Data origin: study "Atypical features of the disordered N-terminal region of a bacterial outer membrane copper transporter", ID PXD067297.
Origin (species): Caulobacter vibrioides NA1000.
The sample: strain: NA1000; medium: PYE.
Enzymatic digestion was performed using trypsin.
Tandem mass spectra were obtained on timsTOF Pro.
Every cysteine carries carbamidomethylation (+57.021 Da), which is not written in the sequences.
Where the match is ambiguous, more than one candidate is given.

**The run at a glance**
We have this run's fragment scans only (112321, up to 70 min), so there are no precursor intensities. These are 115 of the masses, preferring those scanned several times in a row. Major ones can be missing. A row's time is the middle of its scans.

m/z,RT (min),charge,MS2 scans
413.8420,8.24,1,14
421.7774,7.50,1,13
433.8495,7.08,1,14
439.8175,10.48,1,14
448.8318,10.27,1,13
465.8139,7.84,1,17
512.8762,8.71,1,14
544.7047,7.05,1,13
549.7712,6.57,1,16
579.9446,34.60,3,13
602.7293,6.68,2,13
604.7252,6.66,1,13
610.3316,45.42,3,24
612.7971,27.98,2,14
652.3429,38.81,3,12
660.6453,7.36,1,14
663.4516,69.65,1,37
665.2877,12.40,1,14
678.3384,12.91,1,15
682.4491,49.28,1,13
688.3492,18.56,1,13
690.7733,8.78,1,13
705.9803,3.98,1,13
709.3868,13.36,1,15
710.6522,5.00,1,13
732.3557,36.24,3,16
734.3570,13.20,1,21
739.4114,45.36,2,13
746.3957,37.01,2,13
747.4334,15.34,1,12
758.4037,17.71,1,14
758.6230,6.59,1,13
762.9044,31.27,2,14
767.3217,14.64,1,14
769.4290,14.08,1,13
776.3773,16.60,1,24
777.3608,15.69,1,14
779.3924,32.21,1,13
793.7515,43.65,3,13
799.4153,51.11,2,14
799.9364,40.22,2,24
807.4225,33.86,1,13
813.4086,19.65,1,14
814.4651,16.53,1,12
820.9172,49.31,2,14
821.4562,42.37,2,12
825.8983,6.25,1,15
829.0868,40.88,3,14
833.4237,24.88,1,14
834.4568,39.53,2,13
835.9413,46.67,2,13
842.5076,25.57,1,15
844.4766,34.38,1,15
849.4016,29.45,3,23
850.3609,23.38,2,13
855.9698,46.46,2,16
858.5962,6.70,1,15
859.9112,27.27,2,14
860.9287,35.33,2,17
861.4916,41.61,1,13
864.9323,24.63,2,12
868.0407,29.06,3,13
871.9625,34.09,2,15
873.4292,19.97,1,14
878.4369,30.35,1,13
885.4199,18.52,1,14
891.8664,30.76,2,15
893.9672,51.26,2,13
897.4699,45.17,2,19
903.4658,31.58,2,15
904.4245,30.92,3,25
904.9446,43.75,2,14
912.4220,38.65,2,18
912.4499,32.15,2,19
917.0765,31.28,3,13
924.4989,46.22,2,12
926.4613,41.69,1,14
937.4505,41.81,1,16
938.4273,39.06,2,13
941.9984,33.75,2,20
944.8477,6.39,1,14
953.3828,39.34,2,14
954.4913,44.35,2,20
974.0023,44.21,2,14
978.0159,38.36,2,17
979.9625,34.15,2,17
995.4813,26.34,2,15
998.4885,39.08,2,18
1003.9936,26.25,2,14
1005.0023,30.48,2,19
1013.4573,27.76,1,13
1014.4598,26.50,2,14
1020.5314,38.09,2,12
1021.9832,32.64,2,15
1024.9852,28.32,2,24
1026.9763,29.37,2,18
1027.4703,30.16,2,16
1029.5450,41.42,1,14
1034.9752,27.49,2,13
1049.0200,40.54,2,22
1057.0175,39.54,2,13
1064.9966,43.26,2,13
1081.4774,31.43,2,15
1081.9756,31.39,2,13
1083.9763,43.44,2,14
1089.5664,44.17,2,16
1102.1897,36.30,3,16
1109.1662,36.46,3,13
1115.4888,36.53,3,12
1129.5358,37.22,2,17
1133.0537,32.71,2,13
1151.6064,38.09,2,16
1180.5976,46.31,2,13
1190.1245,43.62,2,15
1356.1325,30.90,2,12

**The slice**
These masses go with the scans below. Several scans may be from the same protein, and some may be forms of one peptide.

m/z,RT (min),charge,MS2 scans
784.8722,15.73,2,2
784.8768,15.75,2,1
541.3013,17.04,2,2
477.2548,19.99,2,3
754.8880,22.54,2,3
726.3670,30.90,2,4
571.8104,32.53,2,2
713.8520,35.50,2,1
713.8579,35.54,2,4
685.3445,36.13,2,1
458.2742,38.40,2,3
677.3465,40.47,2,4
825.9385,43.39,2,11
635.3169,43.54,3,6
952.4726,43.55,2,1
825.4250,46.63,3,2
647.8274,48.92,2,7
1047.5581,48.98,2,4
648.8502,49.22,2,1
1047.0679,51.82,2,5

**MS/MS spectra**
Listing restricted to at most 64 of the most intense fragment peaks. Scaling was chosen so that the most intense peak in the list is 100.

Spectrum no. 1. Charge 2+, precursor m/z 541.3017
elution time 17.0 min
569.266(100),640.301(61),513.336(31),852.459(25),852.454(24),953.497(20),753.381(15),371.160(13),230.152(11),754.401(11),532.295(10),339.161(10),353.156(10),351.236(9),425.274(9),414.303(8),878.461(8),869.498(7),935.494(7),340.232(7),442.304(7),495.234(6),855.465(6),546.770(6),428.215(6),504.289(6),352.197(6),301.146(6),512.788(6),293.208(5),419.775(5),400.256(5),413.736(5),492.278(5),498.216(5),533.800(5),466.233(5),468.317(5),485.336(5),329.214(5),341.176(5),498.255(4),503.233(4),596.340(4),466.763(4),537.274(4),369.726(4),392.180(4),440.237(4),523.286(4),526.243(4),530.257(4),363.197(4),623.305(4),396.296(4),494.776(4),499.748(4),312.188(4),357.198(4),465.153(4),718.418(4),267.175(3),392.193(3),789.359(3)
Labelled peaks:
| m/z | ion |
|---|---|
| 371.160 | y4 |
| 569.266 | y6 |
| 640.301 | y7 |
| 753.381 | y8 |
| 852.459 | y9 |
| 953.497 | y10 |
| 230.152 | b2 |
| 329.214 | b3 |
| 442.304 | b4 |
| 513.336 | b5 |
| 869.498 | b9 |
| 353.156 | y4-H2O |
| 935.494 | y10-H2O |
| 312.188 | b3-NH3 |
| 425.274 | b4-NH3 |
| 494.776 | b10-H2O²⁺ |
| 414.303 | a4 |
| 532.295 | prec-H2O²⁺ |
Call: KTVLAPTSAHG
Match confidence: 99%
Protein: Probable glycine dehydrogenase (decarboxylating) subunit 2 (gcvPB, Q9A354)

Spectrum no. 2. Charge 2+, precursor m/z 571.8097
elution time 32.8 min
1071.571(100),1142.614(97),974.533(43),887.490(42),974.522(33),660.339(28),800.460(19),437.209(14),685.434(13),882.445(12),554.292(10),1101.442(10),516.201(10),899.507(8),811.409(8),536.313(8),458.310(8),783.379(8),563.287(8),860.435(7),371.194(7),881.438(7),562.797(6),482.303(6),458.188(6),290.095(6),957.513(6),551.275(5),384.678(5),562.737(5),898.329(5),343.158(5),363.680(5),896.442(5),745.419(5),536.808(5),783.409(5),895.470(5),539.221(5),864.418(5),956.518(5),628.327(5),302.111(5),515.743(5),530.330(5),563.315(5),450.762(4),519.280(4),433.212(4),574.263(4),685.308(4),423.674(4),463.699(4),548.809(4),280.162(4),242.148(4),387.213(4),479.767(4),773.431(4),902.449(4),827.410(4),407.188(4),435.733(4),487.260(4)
Labelled peaks:
| m/z | ion |
|---|---|
| 458.310 | y4 |
| 685.434 | y6 |
| 800.460 | y7 |
| 887.490 | y8 |
| 974.522 | y9 |
| 1071.571 | y10 |
| 343.158 | b4 |
| 458.188 | b5 |
| 685.308 | b7 |
| 435.733 | y8-NH3²⁺ |
| 956.518 | y9-H2O |
| 957.513 | y9-NH3 |
| 562.797 | prec-H2O²⁺ |
| 1142.614 | prec |
| 290.095 | internal SSD |
Call: APSSDLNGLLR
Match confidence: 99%
Protein: Probable glycine dehydrogenase (decarboxylating) subunit 2 (gcvPB, Q9A354)

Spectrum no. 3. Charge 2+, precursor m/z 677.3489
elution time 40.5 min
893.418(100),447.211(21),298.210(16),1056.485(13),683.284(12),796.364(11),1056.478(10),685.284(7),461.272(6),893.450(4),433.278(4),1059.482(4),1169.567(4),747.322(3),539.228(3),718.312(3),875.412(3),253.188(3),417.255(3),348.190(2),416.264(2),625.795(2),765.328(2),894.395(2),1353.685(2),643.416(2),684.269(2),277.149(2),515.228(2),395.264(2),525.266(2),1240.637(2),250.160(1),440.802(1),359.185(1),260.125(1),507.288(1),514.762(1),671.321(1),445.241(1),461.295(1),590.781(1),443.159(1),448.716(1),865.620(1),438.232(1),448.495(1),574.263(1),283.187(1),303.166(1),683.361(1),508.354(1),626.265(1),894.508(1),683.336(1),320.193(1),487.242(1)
Labelled peaks:
| m/z | ion |
|---|---|
| 539.228 | y4 |
| 626.265 | y5 |
| 683.284 | y6 |
| 796.364 | y7 |
| 893.418 | y8 |
| 447.211 | y8²⁺ |
| 1056.485 | y9 |
| 1169.567 | y10 |
| 298.210 | b3 |
| 461.272 | b4 |
| 875.412 | y8-H2O |
| 433.278 | a4 |
| 1353.685 | prec |
| 348.190 | internal ALY |
| 445.241 | internal ALYP |
| 515.228 | internal PLGSC |
Call: LALYPLGSCTMK
Match confidence: 99%
Protein: Probable glycine dehydrogenase (decarboxylating) subunit 2 (gcvPB, Q9A354)

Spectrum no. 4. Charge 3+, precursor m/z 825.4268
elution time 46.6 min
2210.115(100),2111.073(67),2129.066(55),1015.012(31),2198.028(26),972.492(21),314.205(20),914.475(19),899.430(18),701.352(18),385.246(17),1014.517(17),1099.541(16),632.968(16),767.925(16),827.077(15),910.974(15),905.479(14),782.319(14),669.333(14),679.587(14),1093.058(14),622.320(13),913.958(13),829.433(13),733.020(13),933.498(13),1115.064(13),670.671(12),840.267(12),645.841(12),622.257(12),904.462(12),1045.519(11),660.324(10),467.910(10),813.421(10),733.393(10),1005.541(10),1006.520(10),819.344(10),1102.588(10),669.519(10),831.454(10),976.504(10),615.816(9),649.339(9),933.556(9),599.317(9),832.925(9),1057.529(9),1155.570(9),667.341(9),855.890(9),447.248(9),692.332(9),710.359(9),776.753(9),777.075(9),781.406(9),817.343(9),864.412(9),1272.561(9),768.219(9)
Labelled peaks:
| m/z | ion |
|---|---|
| 447.248 | y4 |
| 667.341 | y6 |
| 1045.519 | y21²⁺ |
| 314.205 | b3 |
| 385.246 | b4 |
| 710.359 | b15²⁺ |
| 781.406 | b17²⁺ |
| 904.462 | b19²⁺ |
| 1014.517 | b21²⁺ |
| 2129.066 | b22 |
| 615.816 | b13-NH3²⁺ |
| 701.352 | b15-H2O²⁺ |
| 2111.073 | b22-H2O |
| 2210.115 | b23-H2O |
| 1155.570 | b24-NH3²⁺ |
| 1015.012 | b21²⁺ isotope |
Call: TVLAPTSAHGTNPATAAFVGYTVVE
Match confidence: 70%
Runners-up: something else (30%)
Protein: Probable glycine dehydrogenase (decarboxylating) subunit 2 (gcvPB, Q9A354), if the peptide is right

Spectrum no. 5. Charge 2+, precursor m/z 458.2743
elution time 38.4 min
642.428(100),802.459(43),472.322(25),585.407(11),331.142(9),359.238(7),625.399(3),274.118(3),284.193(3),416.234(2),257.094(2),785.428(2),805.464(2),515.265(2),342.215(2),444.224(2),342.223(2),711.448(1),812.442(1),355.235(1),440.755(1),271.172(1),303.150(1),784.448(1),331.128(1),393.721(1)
Labelled peaks:
| m/z | ion |
|---|---|
| 359.238 | y3 |
| 472.322 | y4 |
| 585.407 | y5 |
| 642.428 | y6 |
| 802.459 | y7 |
| 274.118 | b2 |
| 331.142 | b3 |
| 444.224 | b4 |
| 271.172 | y2-NH3 |
| 342.215 | y3-NH3 |
| 625.399 | y6-NH3 |
| 785.428 | y7-NH3 |
| 303.150 | a3 |
| 284.193 | internal GLL |
Call: LCGLLAIR
Match confidence: 99%
Protein: Probable glycine dehydrogenase (decarboxylating) subunit 2 (gcvPB, Q9A354)

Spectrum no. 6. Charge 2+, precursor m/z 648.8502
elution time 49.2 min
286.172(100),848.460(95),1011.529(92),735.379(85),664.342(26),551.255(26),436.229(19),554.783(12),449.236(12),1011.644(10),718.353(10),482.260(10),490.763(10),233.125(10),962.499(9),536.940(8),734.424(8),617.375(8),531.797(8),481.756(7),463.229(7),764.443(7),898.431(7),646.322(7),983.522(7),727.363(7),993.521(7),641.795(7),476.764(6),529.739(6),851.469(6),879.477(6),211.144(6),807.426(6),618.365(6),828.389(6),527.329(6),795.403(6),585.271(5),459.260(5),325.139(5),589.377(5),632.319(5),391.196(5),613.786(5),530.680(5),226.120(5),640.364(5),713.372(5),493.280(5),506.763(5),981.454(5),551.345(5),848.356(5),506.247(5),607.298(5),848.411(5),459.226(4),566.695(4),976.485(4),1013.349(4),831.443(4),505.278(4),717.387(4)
Labelled peaks:
| m/z | ion |
|---|---|
| 286.172 | y3 |
| 449.236 | y4 |
| 436.229 | b4 |
| 551.255 | b5 |
| 664.342 | b6 |
| 735.379 | b7 |
| 848.460 | b8 |
| 1011.529 | b9 |
| 554.783 | b10²⁺ |
| 646.322 | b6-H2O |
| 718.353 | b7-NH3 |
| 831.443 | b8-NH3 |
| 993.521 | b9-H2O |
| 983.522 | a9 |
| 211.144 | internal PL |
Call: NHAIDLALYPLG
Match confidence: 99%
Protein: Probable glycine dehydrogenase (decarboxylating) subunit 2 (gcvPB, Q9A354)

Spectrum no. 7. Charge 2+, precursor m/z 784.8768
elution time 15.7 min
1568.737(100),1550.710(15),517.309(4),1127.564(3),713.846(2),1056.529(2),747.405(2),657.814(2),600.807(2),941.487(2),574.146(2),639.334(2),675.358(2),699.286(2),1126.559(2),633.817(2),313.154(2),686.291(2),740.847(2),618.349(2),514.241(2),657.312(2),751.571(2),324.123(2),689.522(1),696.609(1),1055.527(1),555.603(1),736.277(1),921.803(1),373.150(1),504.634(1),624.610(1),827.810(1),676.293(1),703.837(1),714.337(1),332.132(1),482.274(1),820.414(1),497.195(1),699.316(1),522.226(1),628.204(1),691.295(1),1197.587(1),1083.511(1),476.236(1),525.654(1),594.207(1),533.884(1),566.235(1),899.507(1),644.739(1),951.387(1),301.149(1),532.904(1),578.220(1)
Labelled peaks:
| m/z | ion |
|---|---|
| 517.309 | y5 |
| 618.349 | y6 |
| 747.405 | y7 |
| 941.487 | y9 |
| 1055.527 | y10 |
| 1126.559 | y11 |
| 1197.587 | y12 |
| 713.846 | y14²⁺ |
| 951.387 | b10 |
| 740.847 | y15-NH3²⁺ |
| 497.195 | b6-NH3 |
| 1568.737 | prec |
Call: AANDAANGHETLTGAR
Match confidence: 90%
Protein: Probable glycine dehydrogenase (decarboxylating) subunit 2 (gcvPB, Q9A354)

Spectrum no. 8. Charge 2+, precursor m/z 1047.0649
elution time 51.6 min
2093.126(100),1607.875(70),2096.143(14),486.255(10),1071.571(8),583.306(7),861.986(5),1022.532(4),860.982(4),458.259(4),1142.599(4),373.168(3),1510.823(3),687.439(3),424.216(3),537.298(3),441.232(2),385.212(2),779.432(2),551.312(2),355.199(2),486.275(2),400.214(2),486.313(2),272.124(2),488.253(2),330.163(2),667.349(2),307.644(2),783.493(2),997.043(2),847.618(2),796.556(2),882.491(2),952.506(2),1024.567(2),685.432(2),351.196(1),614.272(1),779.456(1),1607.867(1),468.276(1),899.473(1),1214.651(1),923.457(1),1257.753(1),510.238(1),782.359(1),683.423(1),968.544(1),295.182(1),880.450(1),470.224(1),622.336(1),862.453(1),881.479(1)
Labelled peaks:
| m/z | ion |
|---|---|
| 685.432 | y6 |
| 1071.571 | y10 |
| 1142.599 | y11 |
| 1510.823 | y15 |
| 1607.875 | y16 |
| 860.982 | y17²⁺ |
| 373.168 | b4 |
| 486.255 | b5 |
| 583.306 | b6 |
| 779.432 | b8 |
| 1022.532 | b11 |
| 862.453 | b9-H2O |
| 458.259 | a5 |
| 2093.126 | prec |
| 272.124 | internal GVD |
| 537.298 | internal PPVTAA |
| 614.272 | internal PSSDLN |
Call: TGVDLPPVTAAPSSDLNGLLR
Match confidence: 90%
Protein: Probable glycine dehydrogenase (decarboxylating) subunit 2 (gcvPB, Q9A354)

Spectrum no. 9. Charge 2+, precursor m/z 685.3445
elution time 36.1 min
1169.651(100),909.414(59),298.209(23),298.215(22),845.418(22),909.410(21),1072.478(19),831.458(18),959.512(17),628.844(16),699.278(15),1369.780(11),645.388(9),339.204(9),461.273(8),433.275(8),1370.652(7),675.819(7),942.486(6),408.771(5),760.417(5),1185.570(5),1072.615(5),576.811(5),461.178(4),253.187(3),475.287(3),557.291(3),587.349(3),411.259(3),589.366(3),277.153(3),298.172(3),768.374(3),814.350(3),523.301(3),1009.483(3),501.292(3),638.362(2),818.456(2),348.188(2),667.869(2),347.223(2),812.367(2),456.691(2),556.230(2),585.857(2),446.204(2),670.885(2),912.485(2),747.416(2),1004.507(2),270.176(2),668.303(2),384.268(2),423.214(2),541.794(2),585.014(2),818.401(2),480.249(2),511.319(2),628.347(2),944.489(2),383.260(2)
Relative to scan 3, the neutral mass is about 15.99 Da heavier. The peaks in common include scan 3's b3 and b4. Shifted by that mass: scan 3's y6 to 699.278, y7 to 812.367, y8 to 909.414, y9 to 1072.478, y10 to 1185.570.
Labelled peaks:
| m/z | ion |
|---|---|
| 699.278 | y6 |
| 812.367 | y7 |
| 909.414 | y8 |
| 1072.478 | y9 |
| 1185.570 | y10 |
| 298.215 | b3 |
| 461.273 | b4 |
| 845.418 | y8-CH4SO |
| 446.204 | y8-H2O²⁺ |
Call: LALYPLGSCTM[+15.9949]K
Match confidence: 85%
Runners-up: something else (15%)
Protein: Probable glycine dehydrogenase (decarboxylating) subunit 2 (gcvPB, Q9A354)

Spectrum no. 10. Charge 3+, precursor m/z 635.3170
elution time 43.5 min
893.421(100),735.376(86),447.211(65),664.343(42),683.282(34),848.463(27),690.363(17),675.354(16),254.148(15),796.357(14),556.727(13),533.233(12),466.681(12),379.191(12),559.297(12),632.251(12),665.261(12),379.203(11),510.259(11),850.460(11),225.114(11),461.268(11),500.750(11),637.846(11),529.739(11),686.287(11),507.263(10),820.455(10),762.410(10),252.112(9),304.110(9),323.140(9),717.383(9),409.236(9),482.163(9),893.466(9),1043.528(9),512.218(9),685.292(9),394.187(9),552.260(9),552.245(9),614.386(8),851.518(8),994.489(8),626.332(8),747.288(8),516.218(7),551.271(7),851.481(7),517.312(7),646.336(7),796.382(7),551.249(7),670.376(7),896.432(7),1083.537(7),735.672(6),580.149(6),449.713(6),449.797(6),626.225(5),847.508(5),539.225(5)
Relative to scan 3, the neutral mass is about 550.25 Da heavier. The peaks in common include that scan's y4, y6, y7, y8 and y8²⁺. Moved by the same mass: scan 3's b3 to 848.463 (b8 here).
Labelled peaks:
| m/z | ion |
|---|---|
| 379.203 | y3 |
| 539.225 | y4 |
| 683.282 | y6 |
| 796.382 | y7 |
| 893.421 | y8 |
| 447.211 | y8²⁺ |
| 252.112 | b2 |
| 323.140 | b3 |
| 551.249 | b5 |
| 664.343 | b6 |
| 735.376 | b7 |
| 848.463 | b8 |
| 646.336 | b6-H2O |
| 994.489 | b9-NH3 |
Call: NHAIDLALYPLGSCTMK
Match confidence: 99%
Protein: Probable glycine dehydrogenase (decarboxylating) subunit 2 (gcvPB, Q9A354)

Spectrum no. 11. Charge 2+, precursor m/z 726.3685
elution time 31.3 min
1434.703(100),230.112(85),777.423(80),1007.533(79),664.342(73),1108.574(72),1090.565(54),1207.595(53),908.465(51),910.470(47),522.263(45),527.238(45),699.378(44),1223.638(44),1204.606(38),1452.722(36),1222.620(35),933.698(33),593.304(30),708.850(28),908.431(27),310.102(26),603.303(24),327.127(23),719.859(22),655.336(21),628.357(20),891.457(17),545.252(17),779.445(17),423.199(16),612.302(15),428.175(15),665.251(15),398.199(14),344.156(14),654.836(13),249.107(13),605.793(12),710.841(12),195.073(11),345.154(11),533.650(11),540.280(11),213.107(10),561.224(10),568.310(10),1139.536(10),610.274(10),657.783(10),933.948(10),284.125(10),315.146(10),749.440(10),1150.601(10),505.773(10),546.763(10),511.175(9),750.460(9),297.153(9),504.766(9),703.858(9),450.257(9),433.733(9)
Labelled peaks:
| m/z | ion |
|---|---|
| 230.112 | y2 |
| 344.156 | y3 |
| 423.199 | b4 |
| 522.263 | b5 |
| 593.304 | b6 |
| 664.342 | b7 |
| 777.423 | b8 |
| 908.465 | b9 |
| 1007.533 | b10 |
| 1108.574 | b11 |
| 1222.620 | b12 |
| 327.127 | y3-NH3 |
| 428.175 | y4-NH3 |
| 527.238 | y5-NH3 |
| 1090.565 | b11-H2O |
| 1204.606 | b12-H2O |
| 603.303 | b12-NH3²⁺ |
Call: LGDHVAAIMVTNPN
Match confidence: 99%
Protein: Probable glycine dehydrogenase (decarboxylating) subunit 2 (gcvPB, Q9A354)

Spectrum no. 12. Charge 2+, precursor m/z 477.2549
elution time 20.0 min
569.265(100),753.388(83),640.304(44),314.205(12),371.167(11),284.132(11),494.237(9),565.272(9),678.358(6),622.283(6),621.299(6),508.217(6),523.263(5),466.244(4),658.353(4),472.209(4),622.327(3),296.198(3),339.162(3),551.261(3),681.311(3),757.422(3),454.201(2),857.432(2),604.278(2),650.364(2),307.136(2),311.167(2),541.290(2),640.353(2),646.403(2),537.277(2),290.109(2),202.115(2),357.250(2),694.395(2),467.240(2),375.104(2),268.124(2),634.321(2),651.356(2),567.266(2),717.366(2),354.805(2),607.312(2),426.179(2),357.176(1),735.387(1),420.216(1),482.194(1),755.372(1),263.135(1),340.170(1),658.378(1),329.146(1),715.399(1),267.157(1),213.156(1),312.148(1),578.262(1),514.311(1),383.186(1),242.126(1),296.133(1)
Compared with scan 1, the neutral mass is about 128.09 Da lighter. The peaks in common include that scan's y4, y6, y7 and y8. Shifted by that mass: that scan's b4 to 314.205 (b3 here).
Labelled peaks:
| m/z | ion |
|---|---|
| 284.132 | y3 |
| 371.167 | y4 |
| 472.209 | y5 |
| 569.265 | y6 |
| 640.304 | y7 |
| 753.388 | y8 |
| 314.205 | b3 |
| 454.201 | y5-H2O |
| 551.261 | y6-H2O |
| 622.283 | y7-H2O |
| 735.387 | y8-H2O |
| 296.198 | b3-H2O |
| 296.133 | internal SAH |
| 357.176 | internal APTS |
| 494.237 | internal PTSAH |
Call: TVLAPTSAHG
Match confidence: 99%
Protein: Probable glycine dehydrogenase (decarboxylating) subunit 2 (gcvPB, Q9A354)

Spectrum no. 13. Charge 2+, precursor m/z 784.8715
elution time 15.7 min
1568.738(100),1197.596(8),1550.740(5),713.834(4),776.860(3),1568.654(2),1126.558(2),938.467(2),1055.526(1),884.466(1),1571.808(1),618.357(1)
Same precursor as scan 7 and at about the same time. Recurring here: scan 7's y6, y10, y11, y12 and y14²⁺.
Labelled peaks:
| m/z | ion |
|---|---|
| 618.357 | y6 |
| 884.466 | y8 |
| 1055.526 | y10 |
| 1126.558 | y11 |
| 1197.596 | y12 |
| 713.834 | y14²⁺ |
| 1568.738 | prec |
Call: AANDAANGHETLTGAR
Match confidence: 90%
Protein: Probable glycine dehydrogenase (decarboxylating) subunit 2 (gcvPB, Q9A354)

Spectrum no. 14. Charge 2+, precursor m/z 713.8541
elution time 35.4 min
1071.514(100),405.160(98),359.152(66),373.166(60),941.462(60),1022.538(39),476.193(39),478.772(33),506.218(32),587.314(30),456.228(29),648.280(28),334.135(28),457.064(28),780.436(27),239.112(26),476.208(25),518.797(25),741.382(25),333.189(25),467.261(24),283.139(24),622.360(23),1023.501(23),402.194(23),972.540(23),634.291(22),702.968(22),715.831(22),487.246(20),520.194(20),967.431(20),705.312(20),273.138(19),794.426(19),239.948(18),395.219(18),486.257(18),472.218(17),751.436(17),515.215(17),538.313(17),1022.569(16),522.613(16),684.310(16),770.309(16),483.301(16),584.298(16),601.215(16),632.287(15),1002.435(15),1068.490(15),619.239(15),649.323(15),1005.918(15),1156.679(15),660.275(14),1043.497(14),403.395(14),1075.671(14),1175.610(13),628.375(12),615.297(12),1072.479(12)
Compared with scan 8, this peptide measures about 666.42 Da lighter. Recurring here: scan 8's b4, b5 and b11. Moved by the same mass: scan 8's y10 to 405.160 (y4 here), y16 to 941.462 (y10 here).
Labelled peaks:
| m/z | ion |
|---|---|
| 405.160 | y4 |
| 476.193 | y5 |
| 648.280 | y7 |
| 941.462 | y10 |
| 373.166 | b4 |
| 486.257 | b5 |
| 1022.538 | b11 |
Call: TGVDLPPVTAAPSSD
Match confidence: 75%
Runners-up: something else (25%)
Protein: Probable glycine dehydrogenase (decarboxylating) subunit 2 (gcvPB, Q9A354), if the peptide is right

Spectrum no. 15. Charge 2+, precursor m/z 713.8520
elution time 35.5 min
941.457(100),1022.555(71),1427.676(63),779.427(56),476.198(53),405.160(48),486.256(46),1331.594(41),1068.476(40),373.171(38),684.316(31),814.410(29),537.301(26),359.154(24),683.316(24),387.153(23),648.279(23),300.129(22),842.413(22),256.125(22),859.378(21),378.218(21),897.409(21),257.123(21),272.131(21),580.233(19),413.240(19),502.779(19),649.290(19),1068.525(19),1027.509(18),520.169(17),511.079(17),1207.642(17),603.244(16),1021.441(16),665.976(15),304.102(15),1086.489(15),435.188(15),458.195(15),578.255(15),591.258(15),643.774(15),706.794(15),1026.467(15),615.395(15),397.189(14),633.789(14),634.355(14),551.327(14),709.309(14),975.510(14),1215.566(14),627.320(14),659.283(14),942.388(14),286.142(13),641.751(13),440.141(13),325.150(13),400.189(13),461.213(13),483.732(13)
Relative to scan 8, the neutral mass is about 666.43 Da lighter. Shared peaks include scan 8's b4, b5, b8 and b11. Moved by the same mass: scan 8's y16 to 941.457 (y10 here).
Labelled peaks:
| m/z | ion |
|---|---|
| 405.160 | y4 |
| 476.198 | y5 |
| 648.279 | y7 |
| 941.457 | y10 |
| 373.171 | b4 |
| 486.256 | b5 |
| 779.427 | b8 |
| 1022.555 | b11 |
| 387.153 | y4-H2O |
| 537.301 | internal PPVTAA |
Call: TGVDLPPVTAAPSSD
Match confidence: 80%
Runners-up: something else (20%)
Protein: Probable glycine dehydrogenase (decarboxylating) subunit 2 (gcvPB, Q9A354), if the peptide is right

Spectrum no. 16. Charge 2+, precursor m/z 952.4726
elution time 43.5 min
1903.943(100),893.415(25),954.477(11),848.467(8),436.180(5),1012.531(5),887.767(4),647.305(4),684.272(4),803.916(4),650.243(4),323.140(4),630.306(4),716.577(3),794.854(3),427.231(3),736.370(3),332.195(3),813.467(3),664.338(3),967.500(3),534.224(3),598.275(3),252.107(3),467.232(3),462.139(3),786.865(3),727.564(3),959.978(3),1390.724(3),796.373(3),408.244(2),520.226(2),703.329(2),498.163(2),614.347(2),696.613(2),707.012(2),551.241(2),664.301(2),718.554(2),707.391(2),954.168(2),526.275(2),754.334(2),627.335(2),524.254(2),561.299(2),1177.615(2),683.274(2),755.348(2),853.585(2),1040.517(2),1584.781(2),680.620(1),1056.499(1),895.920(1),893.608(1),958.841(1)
The same neutral mass as scan 10, at another charge and at about the same time. The peaks in common include scan 10's b2, b3, b6, b8, y6, y7 and y8.
Labelled peaks:
| m/z | ion |
|---|---|
| 683.274 | y6 |
| 796.373 | y7 |
| 893.415 | y8 |
| 1056.499 | y9 |
| 252.107 | b2 |
| 323.140 | b3 |
| 664.338 | b6 |
| 848.467 | b8 |
| 520.226 | y9-NH3²⁺ |
| 534.224 | b5-NH3 |
| 647.305 | b6-NH3 |
Call: NHAIDLALYPLGSCTMK
Match confidence: 90%
Protein: Probable glycine dehydrogenase (decarboxylating) subunit 2 (gcvPB, Q9A354)

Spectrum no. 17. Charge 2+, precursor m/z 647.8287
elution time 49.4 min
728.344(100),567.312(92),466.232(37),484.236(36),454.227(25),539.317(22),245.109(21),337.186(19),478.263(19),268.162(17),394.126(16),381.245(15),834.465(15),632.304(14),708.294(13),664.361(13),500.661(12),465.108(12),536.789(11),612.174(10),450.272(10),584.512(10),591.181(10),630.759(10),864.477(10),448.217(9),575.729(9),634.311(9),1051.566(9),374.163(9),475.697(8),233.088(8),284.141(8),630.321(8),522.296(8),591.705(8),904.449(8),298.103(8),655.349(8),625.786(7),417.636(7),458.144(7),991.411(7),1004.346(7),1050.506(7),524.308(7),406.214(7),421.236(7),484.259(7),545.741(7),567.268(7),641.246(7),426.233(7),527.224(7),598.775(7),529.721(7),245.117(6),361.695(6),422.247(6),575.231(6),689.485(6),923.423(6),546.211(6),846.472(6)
Labelled peaks:
| m/z | ion |
|---|---|
| 245.117 | y2 |
| 374.163 | y3 |
| 728.344 | y7 |
| 454.227 | b5 |
| 567.312 | b6 |
| 664.361 | b7 |
| 834.465 | b9 |
| 426.233 | a5 |
| 539.317 | a6 |
| 268.162 | internal PIG |
| 484.236 | internal PGLSE |
Call: DAPIGLPGLSEPE
Match confidence: 99%
Protein: Probable glycine dehydrogenase (decarboxylating) subunit 2 (gcvPB, Q9A354)

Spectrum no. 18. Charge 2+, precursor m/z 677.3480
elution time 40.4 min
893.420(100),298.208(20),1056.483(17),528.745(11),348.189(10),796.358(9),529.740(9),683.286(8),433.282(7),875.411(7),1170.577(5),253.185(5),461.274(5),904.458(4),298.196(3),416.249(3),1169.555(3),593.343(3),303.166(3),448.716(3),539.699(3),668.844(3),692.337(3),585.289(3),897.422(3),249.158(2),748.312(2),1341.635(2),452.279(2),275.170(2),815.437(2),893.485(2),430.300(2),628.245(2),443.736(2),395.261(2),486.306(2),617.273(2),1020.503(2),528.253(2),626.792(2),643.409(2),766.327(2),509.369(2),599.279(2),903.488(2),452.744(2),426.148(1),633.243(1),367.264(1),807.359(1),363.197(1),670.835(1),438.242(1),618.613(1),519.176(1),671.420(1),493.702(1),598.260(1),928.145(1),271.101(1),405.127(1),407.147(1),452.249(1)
The same precursor as scan 3 and at about the same time. The peaks in common include that scan's b3, b4, y6, y7, y8, y9 and y10.
Labelled peaks:
| m/z | ion |
|---|---|
| 683.286 | y6 |
| 796.358 | y7 |
| 893.420 | y8 |
| 1056.483 | y9 |
| 528.745 | y9²⁺ |
| 1169.555 | y10 |
| 585.289 | y10²⁺ |
| 298.208 | b3 |
| 461.274 | b4 |
| 671.420 | b6 |
| 875.411 | y8-H2O |
| 433.282 | a4 |
| 668.844 | prec-NH3²⁺ |
| 348.189 | internal ALY |
Call: LALYPLGSCTMK
Match confidence: 90%
Protein: Probable glycine dehydrogenase (decarboxylating) subunit 2 (gcvPB, Q9A354)

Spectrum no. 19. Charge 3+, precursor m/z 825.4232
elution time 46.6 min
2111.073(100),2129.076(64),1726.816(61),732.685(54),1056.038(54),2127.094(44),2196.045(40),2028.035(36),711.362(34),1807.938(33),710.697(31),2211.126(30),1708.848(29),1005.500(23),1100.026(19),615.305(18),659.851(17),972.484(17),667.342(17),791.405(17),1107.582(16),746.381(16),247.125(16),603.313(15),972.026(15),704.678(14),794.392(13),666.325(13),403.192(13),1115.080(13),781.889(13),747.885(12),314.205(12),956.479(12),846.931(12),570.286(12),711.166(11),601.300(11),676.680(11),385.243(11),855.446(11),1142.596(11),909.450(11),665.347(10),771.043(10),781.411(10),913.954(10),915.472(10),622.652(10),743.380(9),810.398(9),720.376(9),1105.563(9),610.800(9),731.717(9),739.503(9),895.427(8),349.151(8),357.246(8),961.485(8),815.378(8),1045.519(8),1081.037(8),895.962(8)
Labelled peaks:
| m/z | ion |
|---|---|
| 247.125 | y2 |
| 667.342 | y6 |
| 1045.519 | y21²⁺ |
| 1081.037 | y22²⁺ |
| 314.205 | b3 |
| 385.243 | b4 |
| 659.851 | b14²⁺ |
| 781.411 | b17²⁺ |
| 1708.848 | b18 |
| 1807.938 | b19 |
| 2028.035 | b21 |
| 2129.076 | b22 |
| 895.962 | b19-NH3²⁺ |
| 1005.500 | b21-H2O²⁺ |
| 2111.073 | b22-H2O |
| 1056.038 | b22-H2O²⁺ |
| 2211.126 | b23-NH3 |
| 1105.563 | b23-H2O²⁺ |
Call: TVLAPTSAHGTNPATAAFVGYTVVE
Match confidence: 70%
Runners-up: something else (30%)
Protein: Probable glycine dehydrogenase (decarboxylating) subunit 2 (gcvPB, Q9A354), if the peptide is right

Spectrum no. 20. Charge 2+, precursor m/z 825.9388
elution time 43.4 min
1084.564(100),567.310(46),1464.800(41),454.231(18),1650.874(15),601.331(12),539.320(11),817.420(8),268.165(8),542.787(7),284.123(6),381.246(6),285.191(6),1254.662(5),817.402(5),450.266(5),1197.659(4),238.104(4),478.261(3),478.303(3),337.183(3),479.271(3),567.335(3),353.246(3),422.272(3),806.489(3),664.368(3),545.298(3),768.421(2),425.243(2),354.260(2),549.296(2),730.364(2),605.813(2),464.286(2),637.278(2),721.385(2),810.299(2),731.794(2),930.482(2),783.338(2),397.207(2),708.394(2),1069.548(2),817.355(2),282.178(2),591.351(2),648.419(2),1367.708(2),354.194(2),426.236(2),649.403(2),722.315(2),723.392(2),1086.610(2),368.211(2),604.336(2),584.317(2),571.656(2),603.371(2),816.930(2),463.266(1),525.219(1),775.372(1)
Compared with scan 17, this peptide measures about 356.22 Da heavier. The peaks in common include that scan's b5, b6 and b7. Moved by the same mass: scan 17's y2 to 601.331 (y5 here), y7 to 1084.564 (y10 here).
Labelled peaks:
| m/z | ion |
|---|---|
| 601.331 | y5 |
| 730.364 | y6 |
| 817.402 | y7 |
| 930.482 | y8 |
| 1084.564 | y10 |
| 542.787 | y10²⁺ |
| 1197.659 | y11 |
| 1254.662 | y12 |
| 1464.800 | y14 |
| 768.421 | y15²⁺ |
| 284.123 | b3 |
| 397.207 | b4 |
| 454.231 | b5 |
| 567.310 | b6 |
| 664.368 | b7 |
| 721.385 | b8 |
| 549.296 | b6-H2O |
| 426.236 | a5 |
| 539.320 | a6 |
| 816.930 | prec-H2O²⁺ |
| 817.420 | prec-NH3²⁺ |
| 1650.874 | prec |
| 268.165 | internal PIG |
| 282.178 | internal API |
| 381.246 | internal PIGL |
| 478.303 | internal PIGLP |
Call: DAPIGLPGLSEPETVR
Match confidence: 99%
Protein: Probable glycine dehydrogenase (decarboxylating) subunit 2 (gcvPB, Q9A354)

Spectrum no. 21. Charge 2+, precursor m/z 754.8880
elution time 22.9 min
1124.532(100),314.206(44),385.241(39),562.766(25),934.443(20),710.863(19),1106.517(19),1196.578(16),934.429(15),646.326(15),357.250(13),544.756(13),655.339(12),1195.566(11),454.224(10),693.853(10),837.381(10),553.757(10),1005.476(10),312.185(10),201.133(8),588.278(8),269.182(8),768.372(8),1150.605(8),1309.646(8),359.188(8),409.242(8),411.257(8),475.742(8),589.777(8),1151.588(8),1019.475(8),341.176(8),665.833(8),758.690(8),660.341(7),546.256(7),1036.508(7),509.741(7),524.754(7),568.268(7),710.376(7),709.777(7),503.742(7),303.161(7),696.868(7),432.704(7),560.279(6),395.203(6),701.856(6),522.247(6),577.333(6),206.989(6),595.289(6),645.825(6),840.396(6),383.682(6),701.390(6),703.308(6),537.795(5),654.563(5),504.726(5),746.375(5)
Compared with scan 12, this peptide measures about 555.27 Da heavier. The peaks in common include scan 12's b3. Moved by the same mass: scan 12's y6 to 1124.532 (y12 here), y7 to 1195.566 (y13 here).
Labelled peaks:
| m/z | ion |
|---|---|
| 359.188 | y4 |
| 768.372 | y8 |
| 1124.532 | y12 |
| 562.766 | y12²⁺ |
| 1195.566 | y13 |
| 314.206 | b3 |
| 385.241 | b4 |
| 1150.605 | b12 |
| 710.376 | b15²⁺ |
| 341.176 | y4-H2O |
| 1106.517 | y12-H2O |
| 553.757 | y12-H2O²⁺ |
| 589.777 | y13-NH3²⁺ |
| 645.825 | y14-H2O²⁺ |
| 646.326 | y14-NH3²⁺ |
| 701.856 | b15-NH3²⁺ |
| 357.250 | a4 |
| 746.375 | prec-NH3²⁺ |
| 1196.578 | y13 isotope |
Call: TVLAPTSAHGTNPATA
Match confidence: 50%
Runners-up: something else (50%)
Protein: Probable glycine dehydrogenase (decarboxylating) subunit 2 (gcvPB, Q9A354), if the peptide is right

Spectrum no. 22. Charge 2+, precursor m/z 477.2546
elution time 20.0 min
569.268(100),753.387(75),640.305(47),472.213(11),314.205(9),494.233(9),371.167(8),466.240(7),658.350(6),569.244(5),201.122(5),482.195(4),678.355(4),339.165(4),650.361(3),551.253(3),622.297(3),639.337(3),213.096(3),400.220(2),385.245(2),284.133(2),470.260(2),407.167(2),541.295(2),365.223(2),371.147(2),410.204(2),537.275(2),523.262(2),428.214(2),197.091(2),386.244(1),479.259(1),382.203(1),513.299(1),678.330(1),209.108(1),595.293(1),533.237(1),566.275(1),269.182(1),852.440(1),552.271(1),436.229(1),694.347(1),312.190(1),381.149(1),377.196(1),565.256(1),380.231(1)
The same precursor as scan 12 and at about the same time. Recurring here: scan 12's b3, y3, y4, y5, y6, y7 and y8.
Labelled peaks:
| m/z | ion |
|---|---|
| 213.096 | y2 |
| 284.133 | y3 |
| 371.167 | y4 |
| 472.213 | y5 |
| 569.268 | y6 |
| 640.305 | y7 |
| 753.387 | y8 |
| 377.196 | y8²⁺ |
| 201.122 | b2 |
| 314.205 | b3 |
| 385.245 | b4 |
| 551.253 | y6-H2O |
| 622.297 | y7-H2O |
| 494.233 | internal PTSAH |
Call: TVLAPTSAHG
Match confidence: 99%
Protein: Probable glycine dehydrogenase (decarboxylating) subunit 2 (gcvPB, Q9A354)

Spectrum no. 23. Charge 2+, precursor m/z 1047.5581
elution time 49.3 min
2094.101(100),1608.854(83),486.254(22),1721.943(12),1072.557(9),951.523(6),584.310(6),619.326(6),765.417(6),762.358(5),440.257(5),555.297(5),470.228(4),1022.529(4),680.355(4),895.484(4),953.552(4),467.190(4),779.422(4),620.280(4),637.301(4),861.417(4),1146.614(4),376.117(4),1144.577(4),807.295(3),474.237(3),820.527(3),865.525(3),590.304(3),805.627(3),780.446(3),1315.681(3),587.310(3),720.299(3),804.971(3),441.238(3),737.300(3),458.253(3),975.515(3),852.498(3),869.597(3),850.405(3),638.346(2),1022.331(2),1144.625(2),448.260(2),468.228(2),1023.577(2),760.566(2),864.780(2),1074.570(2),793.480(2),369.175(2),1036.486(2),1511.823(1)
Against scan 8, this peptide measures about 0.99 Da heavier. Recurring here: scan 8's b5 and b8. Shifted by that mass: scan 8's y10 to 1072.557, y15 to 1511.823, y16 to 1608.854.
Labelled peaks:
| m/z | ion |
|---|---|
| 975.515 | y9 |
| 1072.557 | y10 |
| 1315.681 | y13 |
| 1511.823 | y15 |
| 1608.854 | y16 |
| 1721.943 | y17 |
| 486.254 | b5 |
| 680.355 | b7 |
| 779.422 | b8 |
| 951.523 | b10 |
| 2094.101 | prec |
Call: TGVDLPPVTAAPSSDLN[+0.9840]GLLR
Match confidence: 70%
Runners-up: something else (30%)
Protein: Probable glycine dehydrogenase (decarboxylating) subunit 2 (gcvPB, Q9A354), if the peptide is right

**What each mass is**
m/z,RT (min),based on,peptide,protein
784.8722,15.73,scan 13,AANDAANGHETLTGAR,gcvPB
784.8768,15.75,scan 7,AANDAANGHETLTGAR,gcvPB
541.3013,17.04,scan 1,KTVLAPTSAHG,gcvPB
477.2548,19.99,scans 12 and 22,TVLAPTSAHG,gcvPB
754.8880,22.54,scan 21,TVLAPTSAHGTNPATA (uncertain),"gcvPB, if the peptide is right"
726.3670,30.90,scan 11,LGDHVAAIMVTNPN,gcvPB
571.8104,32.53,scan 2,APSSDLNGLLR,gcvPB
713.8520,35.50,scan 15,TGVDLPPVTAAPSSD (uncertain),"gcvPB, if the peptide is right"
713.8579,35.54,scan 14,TGVDLPPVTAAPSSD (uncertain),"gcvPB, if the peptide is right"
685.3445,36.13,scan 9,LALYPLGSCTM[+15.9949]K,gcvPB
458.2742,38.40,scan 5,LCGLLAIR,gcvPB
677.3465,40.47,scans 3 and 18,LALYPLGSCTMK,gcvPB
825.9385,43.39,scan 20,DAPIGLPGLSEPETVR,gcvPB
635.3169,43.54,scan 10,NHAIDLALYPLGSCTMK,gcvPB
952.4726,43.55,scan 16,NHAIDLALYPLGSCTMK,gcvPB
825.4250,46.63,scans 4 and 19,TVLAPTSAHGTNPATAAFVGYTVVE (uncertain),"gcvPB, if the peptide is right"
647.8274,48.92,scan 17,DAPIGLPGLSEPE,gcvPB
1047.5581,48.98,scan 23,TGVDLPPVTAAPSSDLN[+0.9840]GLLR (uncertain),"gcvPB, if the peptide is right"
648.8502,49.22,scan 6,NHAIDLALYPLG,gcvPB
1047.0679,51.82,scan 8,TGVDLPPVTAAPSSDLNGLLR,gcvPB

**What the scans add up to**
- Scans 1, 2, 3, 5, 6, 7, 8, 9, 10, 11, 12, 13, 16, 17, 18, 20 and 22: 12 peptides of Probable glycine dehydrogenase (decarboxylating) subunit 2 (gcvPB, Q9A354). These scans cover residues 12-27, 45-81, 90-106, 168-175, 187-197 and 230-243 of its 524 residues. Scans 4, 14, 15, 19, 21 and 23 may belong here too.